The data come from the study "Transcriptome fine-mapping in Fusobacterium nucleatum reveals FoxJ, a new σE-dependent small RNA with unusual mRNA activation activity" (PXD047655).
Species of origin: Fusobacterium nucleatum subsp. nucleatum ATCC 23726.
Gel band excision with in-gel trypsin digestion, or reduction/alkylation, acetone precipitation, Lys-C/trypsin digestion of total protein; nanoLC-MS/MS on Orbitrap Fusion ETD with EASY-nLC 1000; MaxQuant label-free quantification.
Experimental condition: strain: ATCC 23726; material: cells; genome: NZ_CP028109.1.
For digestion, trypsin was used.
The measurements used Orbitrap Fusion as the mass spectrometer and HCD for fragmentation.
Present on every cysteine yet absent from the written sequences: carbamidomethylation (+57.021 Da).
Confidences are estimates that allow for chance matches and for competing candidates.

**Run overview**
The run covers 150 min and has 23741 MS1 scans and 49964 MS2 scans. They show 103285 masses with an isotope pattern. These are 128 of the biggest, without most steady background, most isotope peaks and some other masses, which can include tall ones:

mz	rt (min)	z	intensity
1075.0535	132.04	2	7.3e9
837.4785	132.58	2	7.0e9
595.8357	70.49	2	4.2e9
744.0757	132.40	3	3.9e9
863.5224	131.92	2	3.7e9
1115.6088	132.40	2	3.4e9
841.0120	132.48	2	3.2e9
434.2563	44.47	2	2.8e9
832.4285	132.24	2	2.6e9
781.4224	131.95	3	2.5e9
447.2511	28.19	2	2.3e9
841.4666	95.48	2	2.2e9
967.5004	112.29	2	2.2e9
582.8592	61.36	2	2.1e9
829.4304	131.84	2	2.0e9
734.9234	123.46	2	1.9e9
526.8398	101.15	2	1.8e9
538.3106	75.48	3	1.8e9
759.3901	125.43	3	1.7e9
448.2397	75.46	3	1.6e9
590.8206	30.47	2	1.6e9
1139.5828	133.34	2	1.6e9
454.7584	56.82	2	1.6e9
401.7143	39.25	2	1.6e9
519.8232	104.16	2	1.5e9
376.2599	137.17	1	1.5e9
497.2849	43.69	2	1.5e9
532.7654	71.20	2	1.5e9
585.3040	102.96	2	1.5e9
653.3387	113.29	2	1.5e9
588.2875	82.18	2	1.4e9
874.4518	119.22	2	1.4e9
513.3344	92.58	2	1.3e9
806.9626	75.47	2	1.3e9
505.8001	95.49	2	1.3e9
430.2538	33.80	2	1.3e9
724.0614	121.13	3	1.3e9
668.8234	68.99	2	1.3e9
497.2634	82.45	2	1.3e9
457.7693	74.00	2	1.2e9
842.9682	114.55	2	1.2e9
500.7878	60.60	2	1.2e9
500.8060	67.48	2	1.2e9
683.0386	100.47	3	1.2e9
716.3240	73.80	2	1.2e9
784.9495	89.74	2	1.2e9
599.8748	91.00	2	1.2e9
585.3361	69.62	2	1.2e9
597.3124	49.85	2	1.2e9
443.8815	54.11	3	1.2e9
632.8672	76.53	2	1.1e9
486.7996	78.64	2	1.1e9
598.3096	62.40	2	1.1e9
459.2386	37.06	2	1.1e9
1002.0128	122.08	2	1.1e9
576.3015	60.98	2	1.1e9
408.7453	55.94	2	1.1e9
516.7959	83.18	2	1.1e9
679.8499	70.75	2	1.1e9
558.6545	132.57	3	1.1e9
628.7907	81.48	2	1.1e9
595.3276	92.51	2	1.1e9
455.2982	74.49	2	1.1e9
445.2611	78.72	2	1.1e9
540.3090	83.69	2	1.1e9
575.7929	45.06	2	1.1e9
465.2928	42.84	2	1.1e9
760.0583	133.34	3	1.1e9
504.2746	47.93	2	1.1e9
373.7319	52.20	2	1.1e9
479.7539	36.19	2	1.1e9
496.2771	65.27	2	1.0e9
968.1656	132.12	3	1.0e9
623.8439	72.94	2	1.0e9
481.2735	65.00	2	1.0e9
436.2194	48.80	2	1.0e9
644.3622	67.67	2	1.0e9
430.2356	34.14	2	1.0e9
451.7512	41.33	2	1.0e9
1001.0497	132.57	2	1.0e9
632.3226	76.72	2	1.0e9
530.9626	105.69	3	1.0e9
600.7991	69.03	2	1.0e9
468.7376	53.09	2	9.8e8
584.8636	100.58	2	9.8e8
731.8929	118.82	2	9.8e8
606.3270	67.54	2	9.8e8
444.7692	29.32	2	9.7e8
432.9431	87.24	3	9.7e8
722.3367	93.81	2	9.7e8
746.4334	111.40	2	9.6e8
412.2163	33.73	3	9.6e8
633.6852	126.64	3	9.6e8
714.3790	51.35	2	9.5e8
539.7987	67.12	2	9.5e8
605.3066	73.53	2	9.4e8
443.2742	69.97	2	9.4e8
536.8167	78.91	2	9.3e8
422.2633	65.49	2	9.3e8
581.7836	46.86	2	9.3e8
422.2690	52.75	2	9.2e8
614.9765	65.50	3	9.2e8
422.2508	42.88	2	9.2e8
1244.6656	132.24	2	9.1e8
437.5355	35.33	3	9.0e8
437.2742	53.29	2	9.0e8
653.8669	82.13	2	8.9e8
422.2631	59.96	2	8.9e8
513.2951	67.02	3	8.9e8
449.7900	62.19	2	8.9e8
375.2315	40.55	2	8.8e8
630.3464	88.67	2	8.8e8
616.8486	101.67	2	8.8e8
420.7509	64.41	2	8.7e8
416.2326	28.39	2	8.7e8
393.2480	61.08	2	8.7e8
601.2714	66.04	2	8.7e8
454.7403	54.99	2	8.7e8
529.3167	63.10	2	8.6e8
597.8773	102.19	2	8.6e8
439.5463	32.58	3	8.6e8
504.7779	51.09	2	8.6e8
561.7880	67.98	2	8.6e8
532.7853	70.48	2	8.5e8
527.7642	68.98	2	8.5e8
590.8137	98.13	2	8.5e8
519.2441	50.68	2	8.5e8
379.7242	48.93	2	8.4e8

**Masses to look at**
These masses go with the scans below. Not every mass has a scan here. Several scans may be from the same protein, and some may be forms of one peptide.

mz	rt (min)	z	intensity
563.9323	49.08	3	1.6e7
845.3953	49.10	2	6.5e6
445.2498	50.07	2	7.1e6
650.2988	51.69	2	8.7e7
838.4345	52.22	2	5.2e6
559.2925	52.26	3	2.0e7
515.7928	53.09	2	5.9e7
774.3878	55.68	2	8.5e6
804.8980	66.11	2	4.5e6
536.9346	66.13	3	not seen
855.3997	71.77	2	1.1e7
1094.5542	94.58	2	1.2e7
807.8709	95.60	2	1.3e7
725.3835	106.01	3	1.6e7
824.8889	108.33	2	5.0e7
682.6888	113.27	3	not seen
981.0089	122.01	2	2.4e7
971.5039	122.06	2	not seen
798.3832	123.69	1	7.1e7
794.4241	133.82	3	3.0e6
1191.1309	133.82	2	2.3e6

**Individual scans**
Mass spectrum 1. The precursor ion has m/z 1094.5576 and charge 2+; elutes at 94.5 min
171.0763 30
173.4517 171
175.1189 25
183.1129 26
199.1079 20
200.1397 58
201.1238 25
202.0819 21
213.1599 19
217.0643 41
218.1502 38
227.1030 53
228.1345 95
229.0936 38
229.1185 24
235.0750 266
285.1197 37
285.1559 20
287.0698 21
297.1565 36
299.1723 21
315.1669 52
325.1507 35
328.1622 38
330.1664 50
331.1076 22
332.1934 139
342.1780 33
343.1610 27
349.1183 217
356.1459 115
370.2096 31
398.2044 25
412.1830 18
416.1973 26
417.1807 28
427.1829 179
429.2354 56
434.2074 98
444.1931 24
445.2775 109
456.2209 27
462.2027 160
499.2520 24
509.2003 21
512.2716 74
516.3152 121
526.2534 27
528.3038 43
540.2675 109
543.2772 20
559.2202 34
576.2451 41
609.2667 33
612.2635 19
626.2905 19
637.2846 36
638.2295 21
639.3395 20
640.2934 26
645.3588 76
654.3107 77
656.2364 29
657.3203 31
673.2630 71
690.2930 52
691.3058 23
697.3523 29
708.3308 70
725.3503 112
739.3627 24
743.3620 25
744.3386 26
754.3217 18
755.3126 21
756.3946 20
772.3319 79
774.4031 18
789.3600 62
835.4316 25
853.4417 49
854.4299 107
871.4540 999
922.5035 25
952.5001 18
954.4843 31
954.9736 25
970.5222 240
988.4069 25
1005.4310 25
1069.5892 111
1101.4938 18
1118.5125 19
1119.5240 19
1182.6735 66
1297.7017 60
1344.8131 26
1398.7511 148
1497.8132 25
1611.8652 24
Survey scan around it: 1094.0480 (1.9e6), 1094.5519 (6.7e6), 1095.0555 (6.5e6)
Putative peptide: no confident match
Part of the spectrum fits: M[+15.9949]SNINNVTDIVVPEEALNAK, 2+, precursor 1094.05. Ions: 218.1502 (y2); 235.0750 (b2); 332.1934 (y3); 349.1183 (b3); 445.2775 (y4); 462.2027 (b4); 516.3152 (y5); 576.2451 (b5); 645.3588 (y6); 774.4031 (y7); 789.3600 (b7); 871.4540 (y8); 970.5222 (y9); 1005.4310 (b9); 1069.5892 (y10); 1118.5125 (b10); 1182.6735 (y11); 1297.7017 (y12); 1398.7511 (y13); 1497.8132 (y14); 1611.8652 (y15)

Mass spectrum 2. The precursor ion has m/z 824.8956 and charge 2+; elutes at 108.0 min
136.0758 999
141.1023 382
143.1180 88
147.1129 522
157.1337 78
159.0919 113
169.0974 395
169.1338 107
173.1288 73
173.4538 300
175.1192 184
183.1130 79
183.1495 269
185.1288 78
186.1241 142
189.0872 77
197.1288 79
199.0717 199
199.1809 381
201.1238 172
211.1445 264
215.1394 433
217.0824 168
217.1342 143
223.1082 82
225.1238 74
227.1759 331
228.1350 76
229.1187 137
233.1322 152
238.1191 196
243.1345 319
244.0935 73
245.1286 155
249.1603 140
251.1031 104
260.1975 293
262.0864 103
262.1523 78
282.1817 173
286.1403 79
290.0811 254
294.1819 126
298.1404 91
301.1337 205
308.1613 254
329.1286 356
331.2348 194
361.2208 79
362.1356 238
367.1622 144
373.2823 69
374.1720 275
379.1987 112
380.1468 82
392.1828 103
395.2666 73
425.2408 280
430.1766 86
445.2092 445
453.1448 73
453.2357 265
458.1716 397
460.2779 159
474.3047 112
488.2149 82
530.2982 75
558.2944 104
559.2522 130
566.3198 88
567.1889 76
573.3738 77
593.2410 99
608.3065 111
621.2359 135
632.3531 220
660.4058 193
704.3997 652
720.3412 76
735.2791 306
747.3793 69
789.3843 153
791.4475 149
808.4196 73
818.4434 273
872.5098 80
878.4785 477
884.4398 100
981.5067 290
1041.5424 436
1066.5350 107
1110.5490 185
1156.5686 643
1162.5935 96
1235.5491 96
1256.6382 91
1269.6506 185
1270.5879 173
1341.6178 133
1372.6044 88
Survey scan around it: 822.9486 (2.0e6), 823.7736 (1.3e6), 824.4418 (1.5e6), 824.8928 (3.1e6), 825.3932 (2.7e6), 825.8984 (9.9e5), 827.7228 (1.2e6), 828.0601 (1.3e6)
Putative peptide: ESYLDYSMSVIVSR, probability 99%
Protein: DNA gyrase subunit A (gyrA, D5RE79)
Assigned peaks: 136.0758 (imm. Y); 1156.5686 (y10); 878.4785 (y8); 1041.5424 (y9); 362.1356 (b3-H2O); 199.0717 (b2-H2O); 660.4058 (y6); 1269.6506 (y11); 175.1192 (y1); 217.0824 (b2); 791.4475 (y7); 474.3047 (y4); 392.1828 (int. YLD); 380.1468 (b3); 361.2208 (y3); 262.1523 (y2); 189.0872 (a2); 573.3738 (y5)

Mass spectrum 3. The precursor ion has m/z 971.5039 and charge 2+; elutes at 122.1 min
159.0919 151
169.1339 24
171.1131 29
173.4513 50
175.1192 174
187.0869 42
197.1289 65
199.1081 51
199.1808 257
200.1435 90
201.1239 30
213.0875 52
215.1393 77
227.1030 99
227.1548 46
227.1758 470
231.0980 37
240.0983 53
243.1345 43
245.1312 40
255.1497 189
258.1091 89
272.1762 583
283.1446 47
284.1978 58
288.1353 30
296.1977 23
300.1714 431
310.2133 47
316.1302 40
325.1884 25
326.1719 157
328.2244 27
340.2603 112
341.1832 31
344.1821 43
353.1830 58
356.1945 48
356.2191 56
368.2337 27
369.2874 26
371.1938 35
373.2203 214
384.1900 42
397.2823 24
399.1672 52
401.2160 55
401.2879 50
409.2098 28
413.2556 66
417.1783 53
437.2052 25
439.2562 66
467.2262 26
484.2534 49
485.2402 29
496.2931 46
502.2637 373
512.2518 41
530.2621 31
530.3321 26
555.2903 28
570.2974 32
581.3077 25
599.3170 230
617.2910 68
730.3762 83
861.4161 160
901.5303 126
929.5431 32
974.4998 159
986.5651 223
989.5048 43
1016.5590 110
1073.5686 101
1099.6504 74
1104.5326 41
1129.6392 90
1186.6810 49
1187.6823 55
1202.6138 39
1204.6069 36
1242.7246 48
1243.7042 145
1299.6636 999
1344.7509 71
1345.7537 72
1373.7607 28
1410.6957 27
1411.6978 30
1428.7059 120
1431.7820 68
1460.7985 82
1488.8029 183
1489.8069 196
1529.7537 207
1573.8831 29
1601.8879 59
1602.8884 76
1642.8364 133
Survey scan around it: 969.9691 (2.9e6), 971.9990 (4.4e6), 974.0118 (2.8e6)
Putative peptide: WLLTEPEVLMLDEPTR, probability 99%
Protein: Galactose/methyl galactoside import ATP-binding protein MglA (mglA, Q8REE1)
Assigned peaks: 1299.6636 (y11); 272.1762 (a2); 227.1758 (int. LL); 300.1714 (b2); 502.2637 (y4); 199.1808 (int. LL-CO); 373.2203 (y3); 1529.7537 (y13); 175.1192 (y1); 861.4161 (y7); 974.4998 (y8); 326.1719 (int. PEV); 159.0919 (imm. W); 1642.8364 (y14); 1428.7059 (y12); 1073.5686 (y9); 227.1030 (int. EP); 730.3762 (y6); 215.1393 (int. LT); 617.2910 (y5); 439.2562 (int. PEVL); 413.2556 (b3); 197.1289 (int. LT-H2O); 213.0875 (int. TE-H2O); 199.1081 (int. PT); 484.2534 (y4-H2O); 356.1945 (y3-NH3); 310.2133 (int. LLT-H2O); 496.2931 (b4-H2O); 344.1821 (int. LTE); 245.1312 (int. LM); 1202.6138 (y10); 231.0980 (int. TE); 570.2974 (int. PEVLM); 1411.6978 (y12-H2O 13C); 171.1131 (int. PT-CO); 485.2402 (y4-NH3); 328.2244 (int. LLT); 1410.6957 (y12-H2O)

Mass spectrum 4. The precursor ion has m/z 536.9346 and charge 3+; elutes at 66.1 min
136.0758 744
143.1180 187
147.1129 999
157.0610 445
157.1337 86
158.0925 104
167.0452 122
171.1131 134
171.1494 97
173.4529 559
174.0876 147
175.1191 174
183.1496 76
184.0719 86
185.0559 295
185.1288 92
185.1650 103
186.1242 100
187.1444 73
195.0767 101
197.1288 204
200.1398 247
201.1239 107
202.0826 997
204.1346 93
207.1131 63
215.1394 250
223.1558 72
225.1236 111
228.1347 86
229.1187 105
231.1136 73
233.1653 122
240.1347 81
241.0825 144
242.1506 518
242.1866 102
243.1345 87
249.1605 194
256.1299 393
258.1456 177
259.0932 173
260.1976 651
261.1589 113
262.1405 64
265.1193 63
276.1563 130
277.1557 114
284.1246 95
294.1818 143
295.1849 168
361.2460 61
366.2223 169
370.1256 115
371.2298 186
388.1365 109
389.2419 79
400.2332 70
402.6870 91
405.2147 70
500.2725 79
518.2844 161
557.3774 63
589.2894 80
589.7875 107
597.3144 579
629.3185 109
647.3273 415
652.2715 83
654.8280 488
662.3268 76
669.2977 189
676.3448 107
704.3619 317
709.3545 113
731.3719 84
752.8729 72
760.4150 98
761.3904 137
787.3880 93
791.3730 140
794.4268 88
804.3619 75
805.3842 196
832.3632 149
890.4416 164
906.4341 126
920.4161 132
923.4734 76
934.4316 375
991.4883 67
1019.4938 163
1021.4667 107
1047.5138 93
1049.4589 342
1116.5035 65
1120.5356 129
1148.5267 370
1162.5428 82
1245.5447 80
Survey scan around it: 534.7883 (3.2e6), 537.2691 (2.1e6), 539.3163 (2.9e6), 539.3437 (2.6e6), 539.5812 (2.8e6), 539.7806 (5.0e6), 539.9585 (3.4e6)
Putative peptide: SNVDNRYIEEELK, probability 99%
Protein: DNA gyrase subunit A (gyrA, D5RE79)
Assigned peaks: 147.1129 (y1); 202.0826 (b2); 136.0758 (imm. Y); 260.1976 (y2); 597.3144 (y9++); 654.8280 (y10++); 647.3273 (y5); 704.3619 (y11++); 185.0559 (b2-NH3); 215.1394 (int. IE-CO); 249.1605 (int. YI-CO); 669.2977 (b6-NH3); 371.2298 (y3-H2O); 259.0932 (int. EE); 518.2844 (y4); 832.3632 (b7-NH3); 174.0876 (a2); 241.0825 (int. EE-H2O); 761.3904 (y12++); 370.1256 (int. EEE-H2O); 277.1557 (int. YI); 225.1236 (int. IE-H2O); 629.3185 (y5-H2O); 388.1365 (int. EEE); 242.1866 (y2-H2O); 760.4150 (y6); 284.1246 (b3-NH3); 243.1345 (int. IE); 184.0719 (b2-H2O); 500.2725 (y4-H2O); 389.2419 (y3); 923.4734 (y7); 752.8729 (y12-NH3++)

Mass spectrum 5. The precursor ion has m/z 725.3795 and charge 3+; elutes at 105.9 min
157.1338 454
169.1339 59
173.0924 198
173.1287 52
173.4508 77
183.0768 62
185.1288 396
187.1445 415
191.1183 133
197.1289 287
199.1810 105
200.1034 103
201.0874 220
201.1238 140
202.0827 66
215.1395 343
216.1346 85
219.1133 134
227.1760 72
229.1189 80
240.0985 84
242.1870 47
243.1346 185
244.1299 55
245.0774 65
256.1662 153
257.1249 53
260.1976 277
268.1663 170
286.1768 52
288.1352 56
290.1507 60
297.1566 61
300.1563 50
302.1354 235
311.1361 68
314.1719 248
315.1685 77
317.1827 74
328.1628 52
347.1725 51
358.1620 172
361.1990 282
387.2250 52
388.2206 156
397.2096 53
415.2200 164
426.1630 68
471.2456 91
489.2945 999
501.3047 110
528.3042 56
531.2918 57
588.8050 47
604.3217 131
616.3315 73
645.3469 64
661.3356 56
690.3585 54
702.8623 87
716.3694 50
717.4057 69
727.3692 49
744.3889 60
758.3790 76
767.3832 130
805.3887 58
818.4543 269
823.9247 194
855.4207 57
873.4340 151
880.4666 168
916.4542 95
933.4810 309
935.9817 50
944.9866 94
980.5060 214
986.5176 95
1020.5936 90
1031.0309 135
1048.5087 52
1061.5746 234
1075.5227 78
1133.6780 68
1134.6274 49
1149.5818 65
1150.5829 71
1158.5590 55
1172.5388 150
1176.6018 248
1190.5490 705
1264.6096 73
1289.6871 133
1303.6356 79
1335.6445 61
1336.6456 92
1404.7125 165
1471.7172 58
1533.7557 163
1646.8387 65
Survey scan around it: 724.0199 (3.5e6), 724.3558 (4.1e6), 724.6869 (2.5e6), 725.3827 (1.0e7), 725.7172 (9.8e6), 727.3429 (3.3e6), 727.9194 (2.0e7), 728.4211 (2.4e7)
Putative peptide: ITAELLEDIDKDTIDWRK, probability 90%
Protein: DNA gyrase subunit A (gyrA, D5RE79)
Assigned peaks: 489.2945 (y3); 187.1445 (a2); 215.1395 (b2); 933.4810 (y7); 197.1289 (b2-H2O); 818.4543 (y6); 314.1719 (int. AEL); 1176.6018 (y9); 302.1354 (int. TAE); 1061.5746 (y8); 201.0874 (int. AE); 980.5060 (y16++); 173.0924 (int. TA); 823.9247 (y13++); 243.1346 (int. EL); 358.1620 (int. LED); 268.1663 (b3-H2O); 880.4666 (y14++); 1404.7125 (y11); 415.2200 (b4); 1533.7557 (y12); 201.1238 (int. DI-CO); 1031.0309 (y17++); 1289.6871 (y10); 604.3217 (y4); 767.3832 (y12++); 199.1810 (int. LL-CO); 916.4542 (y7-NH3); 944.9866 (y15++); 471.2456 (int. LLED); 702.8623 (y11++); 216.1346 (int. DK-CO); 229.1189 (int. DI); 758.3790 (y12-H2O++); 227.1760 (int. LL); 717.4057 (y5); 245.0774 (int. ED); 1646.8387 (y13); 645.3469 (y10++); 183.0768 (int. AE-H2O); 531.2918 (y8++); 528.3042 (b5); 244.1299 (int. DK); 397.2096 (b4-H2O); 286.1768 (b3); 387.2250 (a4); 935.9817 (y15-H2O++); 588.8050 (y9++)

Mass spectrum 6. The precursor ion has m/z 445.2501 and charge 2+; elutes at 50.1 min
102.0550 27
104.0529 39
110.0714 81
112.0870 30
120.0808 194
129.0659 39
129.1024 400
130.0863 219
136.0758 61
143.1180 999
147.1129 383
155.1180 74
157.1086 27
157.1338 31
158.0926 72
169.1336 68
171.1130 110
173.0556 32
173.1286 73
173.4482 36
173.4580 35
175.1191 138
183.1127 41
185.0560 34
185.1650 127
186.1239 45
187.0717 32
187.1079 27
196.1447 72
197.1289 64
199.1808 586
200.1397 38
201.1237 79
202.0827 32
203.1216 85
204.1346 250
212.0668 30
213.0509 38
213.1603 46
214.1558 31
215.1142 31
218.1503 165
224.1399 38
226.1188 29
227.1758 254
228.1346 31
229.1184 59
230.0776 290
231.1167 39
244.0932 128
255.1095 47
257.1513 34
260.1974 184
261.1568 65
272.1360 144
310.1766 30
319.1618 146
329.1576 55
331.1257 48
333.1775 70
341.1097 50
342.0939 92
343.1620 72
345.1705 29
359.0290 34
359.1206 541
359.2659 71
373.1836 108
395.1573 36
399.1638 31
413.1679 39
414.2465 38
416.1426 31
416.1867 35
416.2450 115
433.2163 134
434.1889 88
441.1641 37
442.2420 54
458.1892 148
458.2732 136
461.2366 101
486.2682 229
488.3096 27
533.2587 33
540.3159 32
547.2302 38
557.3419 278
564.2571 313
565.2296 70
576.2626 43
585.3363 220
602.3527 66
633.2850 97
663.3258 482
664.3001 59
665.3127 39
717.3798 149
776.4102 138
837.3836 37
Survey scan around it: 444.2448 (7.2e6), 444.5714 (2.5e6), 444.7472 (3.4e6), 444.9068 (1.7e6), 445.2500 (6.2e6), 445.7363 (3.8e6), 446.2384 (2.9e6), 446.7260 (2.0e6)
Putative peptide: ILVMSNGR, probability 99%
Protein: Galactose/methyl galactoside import ATP-binding protein MglA (mglA, Q8REE1)
Assigned peaks: 199.1808 (a2); 663.3258 (y6); 564.2571 (y5); 227.1758 (b2); 776.4102 (y7); 175.1191 (y1); 433.2163 (y4); 158.0926 (y1-NH3); 329.1576 (y3-NH3); 104.0529 (imm. M); 547.2302 (y5-NH3); 416.1867 (y4-NH3); 215.1142 (y2-NH3); 112.0870 (imm. R-NH3); 157.1086 (y1-H2O)
Another precursor seems to contribute: GLDNEVIK, 2+, precursor 444.24. Ions: 147.1129 (y1); 171.1130 (b2); 260.1974 (y2); 359.2659 (y3); 488.3096 (y4); 602.3527 (y5); 717.3798 (y6)

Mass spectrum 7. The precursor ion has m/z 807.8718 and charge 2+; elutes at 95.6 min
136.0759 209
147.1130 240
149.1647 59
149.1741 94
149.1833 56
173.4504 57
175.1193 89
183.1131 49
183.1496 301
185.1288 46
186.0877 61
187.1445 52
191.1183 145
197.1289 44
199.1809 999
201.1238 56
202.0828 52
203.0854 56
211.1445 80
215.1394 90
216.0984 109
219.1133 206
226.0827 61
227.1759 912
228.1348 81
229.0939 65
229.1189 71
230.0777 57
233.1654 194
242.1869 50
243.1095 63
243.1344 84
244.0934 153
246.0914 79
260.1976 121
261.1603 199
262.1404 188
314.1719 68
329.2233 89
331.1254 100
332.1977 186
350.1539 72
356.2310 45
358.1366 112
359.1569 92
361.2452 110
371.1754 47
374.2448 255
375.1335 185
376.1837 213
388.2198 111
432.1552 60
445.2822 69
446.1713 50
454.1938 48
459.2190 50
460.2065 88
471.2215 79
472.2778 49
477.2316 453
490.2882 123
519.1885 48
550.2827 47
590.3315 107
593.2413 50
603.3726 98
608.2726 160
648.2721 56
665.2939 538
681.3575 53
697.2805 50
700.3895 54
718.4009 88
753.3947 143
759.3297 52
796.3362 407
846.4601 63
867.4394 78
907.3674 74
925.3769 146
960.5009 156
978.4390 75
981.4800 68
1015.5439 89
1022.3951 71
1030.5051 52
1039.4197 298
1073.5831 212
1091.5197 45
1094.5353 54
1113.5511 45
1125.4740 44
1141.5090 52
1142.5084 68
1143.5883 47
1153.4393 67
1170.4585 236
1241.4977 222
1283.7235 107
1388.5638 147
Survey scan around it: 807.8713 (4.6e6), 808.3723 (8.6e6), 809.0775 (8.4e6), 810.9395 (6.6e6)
Putative peptide: ILFAMNEMGMTNDK, probability 99%
Protein: DNA gyrase subunit A (gyrA, D5RE79)
Assigned peaks: 199.1809 (a2); 227.1759 (b2); 665.2939 (y6); 477.2316 (y4); 796.3362 (y7); 1039.4197 (y9); 374.2448 (b3); 147.1130 (y1); 1170.4585 (y10); 1241.4977 (y11); 376.1837 (y3); 219.1133 (int. FA); 261.1603 (int. LF); 233.1654 (int. LF-CO); 262.1404 (y2); 332.1977 (int. LFA); 375.1335 (int. MNE); 608.2726 (y5); 244.0934 (int. NE); 1388.5638 (y12); 925.3769 (y8); 191.1183 (int. FA-CO); 216.0984 (int. TN); 331.1254 (int. TND); 359.1569 (y3-NH3); 460.2065 (y4-NH3); 246.0914 (int. MN); 907.3674 (y8-H2O); 350.1539 (int. FAM); 1022.3951 (y9-NH3); 445.2822 (b4); 1153.4393 (y10-NH3); 226.0827 (int. NE-H2O); 432.1552 (int. NEMG); 230.0777 (int. ND); 203.0854 (int. AM); 648.2721 (y6-NH3); 202.0828 (int. ND-CO); 446.1713 (int. AMNE); 459.2190 (y4-H2O); 356.2310 (b3-H2O)

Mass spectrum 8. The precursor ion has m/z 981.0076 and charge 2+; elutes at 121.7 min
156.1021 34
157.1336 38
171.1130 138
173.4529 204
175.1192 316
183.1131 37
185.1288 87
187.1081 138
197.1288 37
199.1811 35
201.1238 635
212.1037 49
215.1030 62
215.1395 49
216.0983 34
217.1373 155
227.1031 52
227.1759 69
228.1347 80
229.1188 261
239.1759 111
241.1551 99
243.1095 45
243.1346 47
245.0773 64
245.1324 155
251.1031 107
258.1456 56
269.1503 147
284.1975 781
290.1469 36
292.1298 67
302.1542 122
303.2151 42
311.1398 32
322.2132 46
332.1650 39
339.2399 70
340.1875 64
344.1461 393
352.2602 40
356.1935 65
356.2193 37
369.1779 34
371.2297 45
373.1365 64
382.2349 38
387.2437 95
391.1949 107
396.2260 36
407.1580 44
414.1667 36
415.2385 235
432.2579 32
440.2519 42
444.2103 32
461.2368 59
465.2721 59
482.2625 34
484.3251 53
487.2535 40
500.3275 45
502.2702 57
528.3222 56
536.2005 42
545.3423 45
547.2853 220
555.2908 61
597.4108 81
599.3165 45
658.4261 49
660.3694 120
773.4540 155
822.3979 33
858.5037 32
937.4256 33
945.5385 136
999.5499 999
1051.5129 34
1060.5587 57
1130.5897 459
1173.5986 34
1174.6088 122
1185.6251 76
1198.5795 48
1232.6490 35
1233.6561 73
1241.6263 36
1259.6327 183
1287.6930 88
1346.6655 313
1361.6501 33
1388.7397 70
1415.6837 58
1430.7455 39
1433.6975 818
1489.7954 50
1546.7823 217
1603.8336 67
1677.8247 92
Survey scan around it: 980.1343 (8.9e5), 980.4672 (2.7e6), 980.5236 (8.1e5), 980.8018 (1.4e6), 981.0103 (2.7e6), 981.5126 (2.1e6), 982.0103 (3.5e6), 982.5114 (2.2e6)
Putative peptide: GIIMISSEMPELLGVTDR, probability 99%
Protein: Galactose/methyl galactoside import ATP-binding protein MglA (mglA, Q8REE1)
Assigned peaks: 999.5499 (y9); 1433.6975 (y13); 284.1975 (b3); 201.1238 (int. IS); 1130.5897 (y10); 175.1192 (y1); 1346.6655 (y12); 415.2385 (b4); 547.2853 (y5); 1546.7823 (y14); 1259.6327 (y11); 773.4540 (y7); 245.1324 (int. IM); 217.1373 (int. IM-CO); 171.1130 (b2); 660.3694 (y6); 391.1949 (y3); 387.2437 (a4); 1677.8247 (y15); 227.1759 (int. II); 340.1875 (int. PEL); 1415.6837 (y13-H2O); 258.1456 (int. GVT); 528.3222 (b5); 227.1031 (int. PE); 215.1395 (int. EL-CO); 243.1346 (int. EL); 371.2297 (int. LGVT); 500.3275 (a5); 332.1650 (int. MIS); 183.1131 (int. IS-H2O); 356.2193 (int. ELL); 1241.6263 (y11-H2O); 290.1469 (y2); 199.1811 (int. II-CO)

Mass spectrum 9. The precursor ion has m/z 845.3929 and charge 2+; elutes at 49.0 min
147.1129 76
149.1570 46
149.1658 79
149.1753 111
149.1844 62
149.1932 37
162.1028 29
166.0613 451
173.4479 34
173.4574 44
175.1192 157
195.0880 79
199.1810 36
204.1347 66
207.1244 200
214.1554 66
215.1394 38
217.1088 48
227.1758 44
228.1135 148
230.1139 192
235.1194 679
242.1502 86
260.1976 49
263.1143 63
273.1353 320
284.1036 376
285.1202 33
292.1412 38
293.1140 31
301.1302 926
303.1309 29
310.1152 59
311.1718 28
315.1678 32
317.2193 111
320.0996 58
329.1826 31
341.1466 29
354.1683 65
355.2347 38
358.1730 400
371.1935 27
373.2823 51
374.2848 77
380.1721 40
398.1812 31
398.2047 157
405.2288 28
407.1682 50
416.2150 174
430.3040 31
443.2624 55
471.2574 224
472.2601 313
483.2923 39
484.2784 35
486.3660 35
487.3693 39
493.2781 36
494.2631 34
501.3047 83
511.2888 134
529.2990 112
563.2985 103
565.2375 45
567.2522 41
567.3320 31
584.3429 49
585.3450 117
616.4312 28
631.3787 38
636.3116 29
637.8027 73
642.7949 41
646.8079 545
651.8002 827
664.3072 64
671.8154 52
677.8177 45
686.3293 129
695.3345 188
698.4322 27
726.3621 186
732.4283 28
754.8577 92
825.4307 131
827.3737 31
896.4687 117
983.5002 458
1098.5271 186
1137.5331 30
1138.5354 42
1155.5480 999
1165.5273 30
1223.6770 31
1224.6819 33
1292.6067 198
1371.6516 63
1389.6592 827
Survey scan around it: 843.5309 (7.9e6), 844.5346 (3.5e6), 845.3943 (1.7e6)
Putative peptide: YHPHGDSAVYGTMVR, probability 99%
Protein: DNA gyrase subunit A (gyrA, D5RE79)
Assigned peaks: 1155.5480 (y11); 301.1302 (b2); 1389.6592 (y13); 235.1194 (int. HP); 646.8079 (y12++); 983.5002 (y9); 273.1353 (a2); 207.1244 (int. HP-CO); 1292.6067 (y12); 695.3345 (y13++); 726.3621 (y6); 1098.5271 (y10); 175.1192 (y1); 825.4307 (y7); 686.3293 (y13-H2O++); 896.4687 (y8); 563.2985 (y5); 754.8577 (y14-H2O++); 195.0880 (int. HG); 637.8027 (y12-H2O++); 1371.6516 (y13-H2O); 310.1152 (int. HGD); 407.1682 (int. PHGD); 565.2375 (int. PHGDSA); 1138.5354 (y11-H2O 13C); 380.1721 (b3-H2O); 292.1412 (int. PHG); 398.1812 (b3); 1137.5331 (y11-H2O); 405.2288 (y3)

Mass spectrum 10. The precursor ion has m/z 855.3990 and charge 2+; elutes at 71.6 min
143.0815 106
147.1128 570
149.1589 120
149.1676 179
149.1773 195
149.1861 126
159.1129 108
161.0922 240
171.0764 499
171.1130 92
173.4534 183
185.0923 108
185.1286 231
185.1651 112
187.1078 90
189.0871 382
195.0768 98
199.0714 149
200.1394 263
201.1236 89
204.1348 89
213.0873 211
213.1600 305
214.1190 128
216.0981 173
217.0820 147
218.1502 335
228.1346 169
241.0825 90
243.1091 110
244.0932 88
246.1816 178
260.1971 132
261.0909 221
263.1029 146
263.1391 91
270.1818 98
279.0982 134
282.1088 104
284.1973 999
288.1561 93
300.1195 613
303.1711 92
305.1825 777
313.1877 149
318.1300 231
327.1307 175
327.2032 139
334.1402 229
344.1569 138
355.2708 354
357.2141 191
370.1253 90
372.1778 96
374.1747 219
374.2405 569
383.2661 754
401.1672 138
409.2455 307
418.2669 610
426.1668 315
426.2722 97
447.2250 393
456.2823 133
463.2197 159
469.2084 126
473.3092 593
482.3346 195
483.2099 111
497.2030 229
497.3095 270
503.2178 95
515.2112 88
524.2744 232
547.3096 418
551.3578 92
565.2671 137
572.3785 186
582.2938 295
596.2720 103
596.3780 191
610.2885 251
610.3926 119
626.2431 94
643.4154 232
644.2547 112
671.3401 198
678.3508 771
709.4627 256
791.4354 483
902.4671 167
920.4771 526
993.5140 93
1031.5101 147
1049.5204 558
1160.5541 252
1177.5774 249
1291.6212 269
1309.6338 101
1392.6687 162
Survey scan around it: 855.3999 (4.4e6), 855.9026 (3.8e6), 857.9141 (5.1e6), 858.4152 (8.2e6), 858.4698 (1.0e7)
Putative peptide: TSETNQEEIMELSAK, probability 99%
Protein: Galactose/methyl galactoside import ATP-binding protein MglA (mglA, Q8REE1)
Assigned peaks: 305.1825 (y3); 678.3508 (y6); 300.1195 (b3-H2O); 418.2669 (y4); 147.1128 (y1); 1049.5204 (y9); 920.4771 (y8); 171.0764 (b2-H2O); 791.4354 (y7); 547.3096 (y5); 189.0871 (b2); 218.1502 (y2); 1291.6212 (y11); 200.1394 (y2-H2O); 1160.5541 (y10-NH3); 1177.5774 (y10); 161.0922 (a2); 318.1300 (b3); 374.1747 (int. EIM); 902.4671 (y8-H2O); 1392.6687 (y12); 1031.5101 (y9-H2O); 344.1569 (int. TNQ); 401.1672 (b4-H2O); 644.2547 (b6-NH3); 372.1778 (int. EEI); 503.2178 (int. EEIM); 288.1561 (y3-NH3); 201.1236 (y2-NH3); 515.2112 (b5-H2O)

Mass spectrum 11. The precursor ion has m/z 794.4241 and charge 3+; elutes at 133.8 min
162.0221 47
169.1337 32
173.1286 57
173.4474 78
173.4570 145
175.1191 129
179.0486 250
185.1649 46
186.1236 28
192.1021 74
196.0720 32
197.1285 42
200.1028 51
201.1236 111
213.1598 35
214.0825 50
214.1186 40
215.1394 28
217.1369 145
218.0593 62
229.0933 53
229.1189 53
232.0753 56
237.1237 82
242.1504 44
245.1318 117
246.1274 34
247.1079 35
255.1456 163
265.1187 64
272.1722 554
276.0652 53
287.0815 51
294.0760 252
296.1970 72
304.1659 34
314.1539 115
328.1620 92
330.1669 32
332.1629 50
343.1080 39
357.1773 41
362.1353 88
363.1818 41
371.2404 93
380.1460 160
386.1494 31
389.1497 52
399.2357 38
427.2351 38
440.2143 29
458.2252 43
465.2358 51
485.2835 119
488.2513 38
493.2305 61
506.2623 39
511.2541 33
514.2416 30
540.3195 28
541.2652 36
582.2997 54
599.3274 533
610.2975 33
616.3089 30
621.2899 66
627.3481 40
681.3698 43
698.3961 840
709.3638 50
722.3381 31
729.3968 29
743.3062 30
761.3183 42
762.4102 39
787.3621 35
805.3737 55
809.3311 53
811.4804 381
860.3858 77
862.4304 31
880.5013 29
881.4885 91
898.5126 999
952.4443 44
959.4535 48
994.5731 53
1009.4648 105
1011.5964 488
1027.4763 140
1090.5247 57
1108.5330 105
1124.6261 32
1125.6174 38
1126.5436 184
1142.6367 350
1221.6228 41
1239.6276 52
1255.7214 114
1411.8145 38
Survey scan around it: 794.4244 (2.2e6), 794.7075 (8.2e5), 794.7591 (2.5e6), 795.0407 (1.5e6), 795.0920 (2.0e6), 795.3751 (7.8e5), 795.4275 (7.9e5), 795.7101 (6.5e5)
Putative peptide: YTDLQTTFGVIMLSLVNNVPR, probability 99%
Protein: DNA gyrase subunit A (gyrA, D5RE79)
Assigned peaks: 898.5126 (y8); 698.3961 (y6); 272.1722 (y2); 599.3274 (y5); 1011.5964 (y9); 811.4804 (y7); 1142.6367 (y10); 1126.5436 (b10); 255.1456 (y2-NH3); 380.1460 (b3); 217.1369 (int. IM-CO); 1027.4763 (b9); 175.1191 (y1); 485.2835 (y4); 245.1318 (int. IM); 314.1539 (int. MLS-H2O); 1255.7214 (y11); 201.1236 (int. LS); 1108.5330 (b10-H2O); 1009.4648 (b9-H2O); 371.2404 (y3); 328.1620 (int. VNN); 881.4885 (y8-NH3); 362.1353 (b3-H2O); 237.1237 (a2); 621.2899 (b5); 265.1187 (b2); 493.2305 (b4); 173.1286 (int. LS-CO); 805.3737 (b7-H2O); 582.2997 (y5-NH3); 229.0933 (int. NN); 229.1189 (int. DL); 994.5731 (y9-NH3); 1239.6276 (b11); 465.2358 (a4); 332.1629 (int. MLS); 185.1649 (int. VI-CO); 242.1504 (int. LQ); 952.4443 (b8-H2O); 681.3698 (y6-NH3); 458.2252 (int. TDLQ); 197.1285 (int. VP); 1221.6228 (b11-H2O); 357.1773 (int. DLQ); 214.1186 (int. VN); 1125.6174 (y10-NH3); 1411.8145 (y13); 213.1598 (int. VI); 247.1079 (b2-H2O); 304.1659 (int. FGV); 1124.6261 (y10-H2O); 169.1337 (int. VP-CO); 330.1669 (int. TDL); 722.3381 (b6); 880.5013 (y8-H2O); 186.1236 (y3++)

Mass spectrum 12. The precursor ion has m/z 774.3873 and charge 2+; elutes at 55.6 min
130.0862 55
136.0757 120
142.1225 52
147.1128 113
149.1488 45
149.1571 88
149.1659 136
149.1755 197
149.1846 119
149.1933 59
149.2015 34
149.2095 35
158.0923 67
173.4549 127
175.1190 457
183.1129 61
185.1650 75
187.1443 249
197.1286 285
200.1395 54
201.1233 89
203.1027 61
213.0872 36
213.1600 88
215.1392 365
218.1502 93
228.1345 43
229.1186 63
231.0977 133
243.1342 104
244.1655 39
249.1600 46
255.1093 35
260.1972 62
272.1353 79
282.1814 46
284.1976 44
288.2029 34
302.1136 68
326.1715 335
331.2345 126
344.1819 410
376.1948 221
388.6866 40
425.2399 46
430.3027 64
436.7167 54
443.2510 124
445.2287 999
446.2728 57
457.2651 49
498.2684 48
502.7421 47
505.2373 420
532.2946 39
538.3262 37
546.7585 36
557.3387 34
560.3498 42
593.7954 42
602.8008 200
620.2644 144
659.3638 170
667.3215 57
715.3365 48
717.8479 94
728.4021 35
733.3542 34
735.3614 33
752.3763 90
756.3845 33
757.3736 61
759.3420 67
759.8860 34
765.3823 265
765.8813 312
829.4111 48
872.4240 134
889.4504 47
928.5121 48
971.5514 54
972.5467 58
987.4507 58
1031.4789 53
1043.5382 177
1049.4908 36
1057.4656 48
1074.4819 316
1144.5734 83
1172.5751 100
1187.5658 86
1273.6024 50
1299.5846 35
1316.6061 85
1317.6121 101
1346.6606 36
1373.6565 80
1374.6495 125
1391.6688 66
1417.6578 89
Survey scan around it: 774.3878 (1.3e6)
Putative peptide: ITEISDLRDESNR, probability 99%
Protein: DNA gyrase subunit A (gyrA, D5RE79)
Assigned peaks: 445.2287 (y7++); 175.1190 (y1); 505.2373 (y4); 344.1819 (b3); 215.1392 (b2); 326.1715 (b3-H2O); 1074.4819 (y9-NH3); 765.8813 (p-NH3++); 197.1286 (b2-H2O); 765.3823 (p-H2O++); 187.1443 (a2); 376.1948 (y3); 602.8008 (y10++); 1043.5382 (b9); 620.2644 (y5); 872.4240 (y7-NH3); 231.0977 (int. TE); 1374.6495 (b12 13C); 243.1342 (int. EI); 1317.6121 (y11-NH3 13C); 1172.5751 (b10); 717.8479 (y12++); 201.1233 (int. IS); 1417.6578 (y12-NH3); 1187.5658 (y10-NH3); 1316.6061 (y11-NH3); 1373.6565 (b12); 272.1353 (y2-NH3); 158.0923 (y1-NH3); 759.3420 (y6-NH3); 229.1186 (int. DL); 183.1129 (int. IS-H2O); 203.1027 (int. TE-CO); 987.4507 (y8-NH3); 667.3215 (y11++); 436.7167 (y7-NH3++); 457.2651 (b4); 928.5121 (b8); 502.7421 (y8++); 889.4504 (y7); 593.7954 (y10-H2O++); 388.6866 (y6++); 213.0872 (int. TE-H2O)

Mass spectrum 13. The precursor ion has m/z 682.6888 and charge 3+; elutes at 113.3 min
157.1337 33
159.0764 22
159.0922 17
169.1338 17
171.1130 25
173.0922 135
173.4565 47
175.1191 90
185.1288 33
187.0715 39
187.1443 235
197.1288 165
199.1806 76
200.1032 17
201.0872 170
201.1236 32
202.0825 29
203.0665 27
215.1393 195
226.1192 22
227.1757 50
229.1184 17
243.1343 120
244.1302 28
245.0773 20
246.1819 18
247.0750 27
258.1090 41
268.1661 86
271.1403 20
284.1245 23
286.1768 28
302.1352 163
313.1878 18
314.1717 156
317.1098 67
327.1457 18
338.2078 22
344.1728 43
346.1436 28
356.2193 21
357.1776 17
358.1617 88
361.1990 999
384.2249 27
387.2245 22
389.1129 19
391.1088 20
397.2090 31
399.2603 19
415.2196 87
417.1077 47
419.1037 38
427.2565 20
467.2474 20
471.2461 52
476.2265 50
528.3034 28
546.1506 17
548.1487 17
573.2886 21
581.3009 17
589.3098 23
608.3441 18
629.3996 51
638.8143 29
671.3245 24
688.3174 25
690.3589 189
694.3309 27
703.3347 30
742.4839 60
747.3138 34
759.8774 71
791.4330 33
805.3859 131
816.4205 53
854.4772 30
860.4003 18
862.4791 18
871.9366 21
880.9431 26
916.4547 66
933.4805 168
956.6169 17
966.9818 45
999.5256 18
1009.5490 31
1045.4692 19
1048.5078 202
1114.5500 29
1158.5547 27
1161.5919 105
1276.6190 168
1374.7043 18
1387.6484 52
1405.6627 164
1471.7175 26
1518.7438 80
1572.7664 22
Against scan 5, this peptide measures about 128.07 Da lighter. The peaks in common include scan 5's b2, b3, b4 and b5. Moved by the same mass, divided by the ion's charge: that scan's y8++ to 467.2474 (y7++ here), y9 to 1048.5078 (y8 here), y10 to 1161.5919 (y9 here), y10++ to 581.3009 (y9++ here), y11 to 1276.6190 (y10 here).
Putative peptide: ITAELLEDIDKDTIDWR, probability 90%
Protein: DNA gyrase subunit A (gyrA, D5RE79)
Assigned peaks: 361.1990 (y2); 187.1443 (a2); 1048.5078 (y8); 215.1393 (b2); 690.3589 (y5); 201.0872 (int. AE); 933.4805 (y7); 1276.6190 (y10); 197.1288 (b2-H2O); 1405.6627 (y11); 302.1352 (int. TAE); 314.1717 (int. AEL); 173.0922 (int. TA); 805.3859 (y6); 243.1343 (int. EL); 1161.5919 (y9); 175.1191 (y1); 358.1617 (int. LED); 415.2196 (b4); 268.1661 (b3-H2O); 1518.7438 (y12); 199.1806 (int. LL-CO); 759.8774 (y12++); 916.4547 (y15++); 816.4205 (y13++); 1387.6484 (y11-H2O); 471.2461 (int. LLED); 227.1757 (int. LL); 476.2265 (y3); 966.9818 (y16++); 344.1728 (y2-NH3); 201.1236 (int. DI-CO); 397.2090 (b4-H2O); 703.3347 (y11++); 638.8143 (y10++); 244.1302 (int. DK); 528.3034 (b5); 286.1768 (b3); 694.3309 (y11-H2O++); 880.9431 (y14++); 589.3098 (y4); 284.1245 (int. TAE-H2O); 387.2245 (a4); 338.2078 (int. ELL-H2O); 356.2193 (int. ELL); 871.9366 (y14-H2O++); 427.2565 (int. AELL); 467.2474 (y7++); 245.0773 (int. ED); 159.0922 (imm. W); 229.1184 (int. DI); 581.3009 (y9++)

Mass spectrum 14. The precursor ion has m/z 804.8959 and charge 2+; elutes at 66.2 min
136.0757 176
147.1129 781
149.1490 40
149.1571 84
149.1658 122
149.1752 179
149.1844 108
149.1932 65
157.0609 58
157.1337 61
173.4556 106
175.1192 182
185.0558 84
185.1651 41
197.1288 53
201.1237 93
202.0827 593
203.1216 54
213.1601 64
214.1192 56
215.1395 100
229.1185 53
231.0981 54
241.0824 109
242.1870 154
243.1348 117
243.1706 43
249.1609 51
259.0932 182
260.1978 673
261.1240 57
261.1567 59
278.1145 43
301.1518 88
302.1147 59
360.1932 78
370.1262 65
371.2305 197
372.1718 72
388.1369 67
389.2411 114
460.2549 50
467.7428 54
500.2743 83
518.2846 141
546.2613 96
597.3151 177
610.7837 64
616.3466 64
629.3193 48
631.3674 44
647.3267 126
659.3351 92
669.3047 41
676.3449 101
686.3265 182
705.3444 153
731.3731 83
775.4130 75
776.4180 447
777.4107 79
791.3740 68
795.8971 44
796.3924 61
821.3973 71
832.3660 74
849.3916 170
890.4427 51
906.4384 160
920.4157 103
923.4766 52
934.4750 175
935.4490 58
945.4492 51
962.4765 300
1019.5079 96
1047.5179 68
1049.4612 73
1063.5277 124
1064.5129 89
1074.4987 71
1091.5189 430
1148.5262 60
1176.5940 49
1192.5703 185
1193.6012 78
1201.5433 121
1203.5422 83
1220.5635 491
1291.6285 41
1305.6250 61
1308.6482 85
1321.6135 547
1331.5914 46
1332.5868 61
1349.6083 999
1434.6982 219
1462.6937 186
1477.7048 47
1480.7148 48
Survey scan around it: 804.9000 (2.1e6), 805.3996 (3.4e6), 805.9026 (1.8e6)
Same neutral mass as scan 4, at another charge and at about the same time. The peaks in common include that scan's b2, y1, y2, y3, y4, y5, y7 and y9++.
Putative peptide: SNVDNRYIEEELK, probability 99%
Protein: DNA gyrase subunit A (gyrA, D5RE79)
Assigned peaks: 1349.6083 (b11); 147.1129 (y1); 260.1978 (y2); 202.0827 (b2); 1321.6135 (a11); 1220.5635 (b10); 1091.5189 (b9); 962.4765 (b8); 1434.6982 (a12); 371.2305 (y3-H2O); 1462.6937 (b12); 1192.5703 (a10); 686.3265 (b6); 259.0932 (int. EE); 597.3151 (y9++); 136.0757 (imm. Y); 934.4750 (a8); 849.3916 (b7); 242.1870 (y2-H2O); 518.2846 (y4); 647.3267 (y5); 1063.5277 (a9); 243.1348 (int. IE); 389.2411 (y3); 241.0824 (int. EE-H2O); 215.1395 (int. IE-CO); 546.2613 (b9++); 301.1518 (b3); 1308.6482 (y10); 185.0558 (b2-NH3); 500.2743 (y4-H2O); 1203.5422 (b10-NH3); 832.3660 (b7-NH3); 821.3973 (a7); 1074.4987 (b9-NH3); 388.1369 (int. EEE); 370.1262 (int. EEE-H2O); 610.7837 (b10++); 796.3924 (p-NH3++); 1332.5868 (b11-NH3); 214.1192 (int. NV); 231.0981 (int. EE-CO); 923.4766 (y7); 945.4492 (b8-NH3); 1176.5940 (y9-NH3); 629.3193 (y5-H2O); 1331.5914 (b11-H2O); 795.8971 (p-H2O++); 243.1706 (y2-NH3); 1291.6285 (y10-NH3); 669.3047 (b6-NH3)

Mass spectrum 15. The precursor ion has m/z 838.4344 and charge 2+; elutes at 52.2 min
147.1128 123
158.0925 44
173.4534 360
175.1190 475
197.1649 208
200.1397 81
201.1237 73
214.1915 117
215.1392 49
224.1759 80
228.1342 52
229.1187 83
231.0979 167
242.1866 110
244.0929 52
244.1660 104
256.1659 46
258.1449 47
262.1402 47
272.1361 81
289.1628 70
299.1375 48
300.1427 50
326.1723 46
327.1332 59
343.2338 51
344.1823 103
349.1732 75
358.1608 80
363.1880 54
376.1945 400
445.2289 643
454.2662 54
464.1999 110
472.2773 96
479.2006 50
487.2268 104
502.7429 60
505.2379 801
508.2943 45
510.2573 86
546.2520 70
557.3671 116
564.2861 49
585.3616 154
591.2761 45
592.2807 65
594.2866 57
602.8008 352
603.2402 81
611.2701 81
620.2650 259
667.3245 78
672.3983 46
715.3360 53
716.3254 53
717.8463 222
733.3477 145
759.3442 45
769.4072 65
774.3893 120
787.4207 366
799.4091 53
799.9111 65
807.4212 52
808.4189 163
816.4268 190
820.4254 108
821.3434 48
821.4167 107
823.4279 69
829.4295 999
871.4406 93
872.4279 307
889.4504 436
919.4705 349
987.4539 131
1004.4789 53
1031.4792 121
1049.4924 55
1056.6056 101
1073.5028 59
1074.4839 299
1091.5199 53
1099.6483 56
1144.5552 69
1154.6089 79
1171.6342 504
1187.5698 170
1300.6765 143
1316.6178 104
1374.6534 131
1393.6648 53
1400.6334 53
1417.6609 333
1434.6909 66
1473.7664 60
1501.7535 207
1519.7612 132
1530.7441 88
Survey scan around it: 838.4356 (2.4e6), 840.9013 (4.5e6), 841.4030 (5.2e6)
Relative to scan 12, the neutral mass is about 128.09 Da heavier. Shared peaks include scan 12's y4, y5, y7, y7++, y8++, y10++, y11++ and y12++. Shifted by that mass: that scan's b2 to 343.2338 (b3 here), b3 to 472.2773 (b4 here), b4 to 585.3616 (b5 here), b8 to 1056.6056 (b9 here), b9 to 1171.6342 (b10 here).
Putative peptide: KITEISDLRDESNR, probability 99%
Protein: DNA gyrase subunit A (gyrA, D5RE79)
Assigned peaks: 829.4295 (p-H2O++); 505.2379 (y4); 445.2289 (y7++); 1171.6342 (b10); 175.1190 (y1); 889.4504 (y7); 376.1945 (y3); 787.4207 (b7); 602.8008 (y10++); 1417.6609 (y12-NH3); 872.4279 (y7-NH3); 1074.4839 (y9-NH3); 620.2650 (y5); 717.8463 (y12++); 1501.7535 (b13); 1187.5698 (y10-NH3); 231.0979 (int. TE); 585.3616 (b5); 1300.6765 (b11); 987.4539 (y8-NH3); 774.3893 (y13++); 214.1915 (a2); 557.3671 (a5); 242.1866 (b2); 487.2268 (y4-H2O); 1316.6178 (y11-NH3); 344.1823 (int. ITE); 1056.6056 (b9); 472.2773 (b4); 871.4406 (y7-H2O); 1530.7441 (y13-NH3); 229.1187 (int. DL); 272.1361 (y2-NH3); 603.2402 (y5-NH3); 224.1759 (b2-H2O); 1154.6089 (b10-NH3); 667.3245 (y11++); 201.1237 (int. IS); 289.1628 (y2); 1434.6909 (y12); 769.4072 (b7-H2O); 502.7429 (y8++); 1473.7664 (a13); 1073.5028 (y9-H2O); 594.2866 (y10-NH3++); 454.2662 (b4-H2O); 1004.4789 (y8); 1091.5199 (y9); 343.2338 (b3); 215.1392 (int. IT); 326.1723 (int. ITE-H2O); 672.3983 (b6); 759.3442 (y6-NH3); 158.0925 (y1-NH3)

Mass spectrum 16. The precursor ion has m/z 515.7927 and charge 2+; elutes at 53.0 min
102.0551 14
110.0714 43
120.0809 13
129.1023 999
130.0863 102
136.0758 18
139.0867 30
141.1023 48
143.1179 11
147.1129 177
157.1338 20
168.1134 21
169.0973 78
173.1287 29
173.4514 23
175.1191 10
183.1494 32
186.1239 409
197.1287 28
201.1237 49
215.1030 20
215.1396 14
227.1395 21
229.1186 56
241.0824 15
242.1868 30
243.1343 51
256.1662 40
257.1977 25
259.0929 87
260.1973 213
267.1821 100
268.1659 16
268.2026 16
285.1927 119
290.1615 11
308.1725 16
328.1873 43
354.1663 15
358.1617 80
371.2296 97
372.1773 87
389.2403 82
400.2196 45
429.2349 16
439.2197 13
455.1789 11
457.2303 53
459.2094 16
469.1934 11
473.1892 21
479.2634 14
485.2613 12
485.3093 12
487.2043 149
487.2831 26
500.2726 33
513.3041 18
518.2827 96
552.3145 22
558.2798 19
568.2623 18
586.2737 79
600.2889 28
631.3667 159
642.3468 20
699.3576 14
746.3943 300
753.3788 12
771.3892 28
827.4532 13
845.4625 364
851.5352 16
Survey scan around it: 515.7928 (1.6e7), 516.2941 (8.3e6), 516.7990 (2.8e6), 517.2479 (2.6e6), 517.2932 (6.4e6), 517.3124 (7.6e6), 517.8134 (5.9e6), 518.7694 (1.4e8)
Putative peptide: GKVDIEELK, probability 99%
Protein: DNA gyrase subunit A (gyrA, D5RE79)
Assigned peaks: 129.1023 (y1-H2O); 186.1239 (b2); 845.4625 (y7); 746.3943 (y6); 260.1973 (y2); 147.1129 (y1); 631.3667 (y5); 487.2043 (int. DIEE); 285.1927 (b3); 130.0863 (y1-NH3); 267.1821 (b3-H2O); 371.2296 (y3-H2O); 518.2827 (y4); 372.1773 (int. IEE); 259.0929 (int. EE); 389.2403 (y3); 358.1617 (int. DIE); 169.0973 (b2-NH3); 229.1186 (int. DI); 457.2303 (int. VDIE); 243.1343 (int. IE); 201.1237 (int. DI-CO); 400.2196 (b4); 328.1873 (int. VDI); 500.2726 (y4-H2O); 242.1868 (y2-H2O); 771.3892 (b7); 487.2831 (y8++); 257.1977 (a3); 168.1134 (b2-H2O); 215.1030 (int. VD); 642.3468 (b6); 513.3041 (b5); 268.1659 (b3-NH3); 354.1663 (int. IEE-H2O); 241.0824 (int. EE-H2O); 215.1396 (int. IE-CO); 102.0551 (imm. E); 827.4532 (y7-H2O); 753.3788 (b7-H2O); 485.2613 (int. IEEL); 485.3093 (a5)

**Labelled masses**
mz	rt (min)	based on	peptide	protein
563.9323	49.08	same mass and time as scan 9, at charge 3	YHPHGDSAVYGTMVR	gyrA
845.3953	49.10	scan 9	YHPHGDSAVYGTMVR	gyrA
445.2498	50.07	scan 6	ILVMSNGR	mglA
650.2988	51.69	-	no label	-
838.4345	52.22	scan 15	KITEISDLRDESNR	gyrA
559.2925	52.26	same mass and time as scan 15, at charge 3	KITEISDLRDESNR	gyrA
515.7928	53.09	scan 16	GKVDIEELK	gyrA
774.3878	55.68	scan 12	ITEISDLRDESNR	gyrA
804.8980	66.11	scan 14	SNVDNRYIEEELK	gyrA
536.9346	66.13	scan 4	SNVDNRYIEEELK	gyrA
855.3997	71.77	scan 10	TSETNQEEIMELSAK	mglA
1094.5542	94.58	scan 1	no label	-
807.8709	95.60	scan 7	ILFAMNEMGMTNDK	gyrA
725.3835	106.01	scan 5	ITAELLEDIDKDTIDWRK	gyrA
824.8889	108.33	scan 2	ESYLDYSMSVIVSR	gyrA
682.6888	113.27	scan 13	ITAELLEDIDKDTIDWR	gyrA
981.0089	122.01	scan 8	GIIMISSEMPELLGVTDR	mglA
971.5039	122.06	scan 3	WLLTEPEVLMLDEPTR	mglA
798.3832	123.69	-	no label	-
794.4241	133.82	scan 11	YTDLQTTFGVIMLSLVNNVPR	gyrA
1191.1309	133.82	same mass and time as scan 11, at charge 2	YTDLQTTFGVIMLSLVNNVPR	gyrA

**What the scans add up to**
- Scans 2, 4, 5, 7, 9, 11, 12, 13, 14, 15 and 16: 10 peptides of DNA gyrase subunit A (gyrA, D5RE79). These scans cover residues 2-28, 44-57, 73-87, 126-143, 240-248, 280-293 and 318-338 of its 811 residues.
- Scans 3, 6, 8 and 10: 4 peptides of Galactose/methyl galactoside import ATP-binding protein MglA (mglA, Q8REE1). These scans cover residues 414-429, 452-477 and 484-498 of its 500 residues.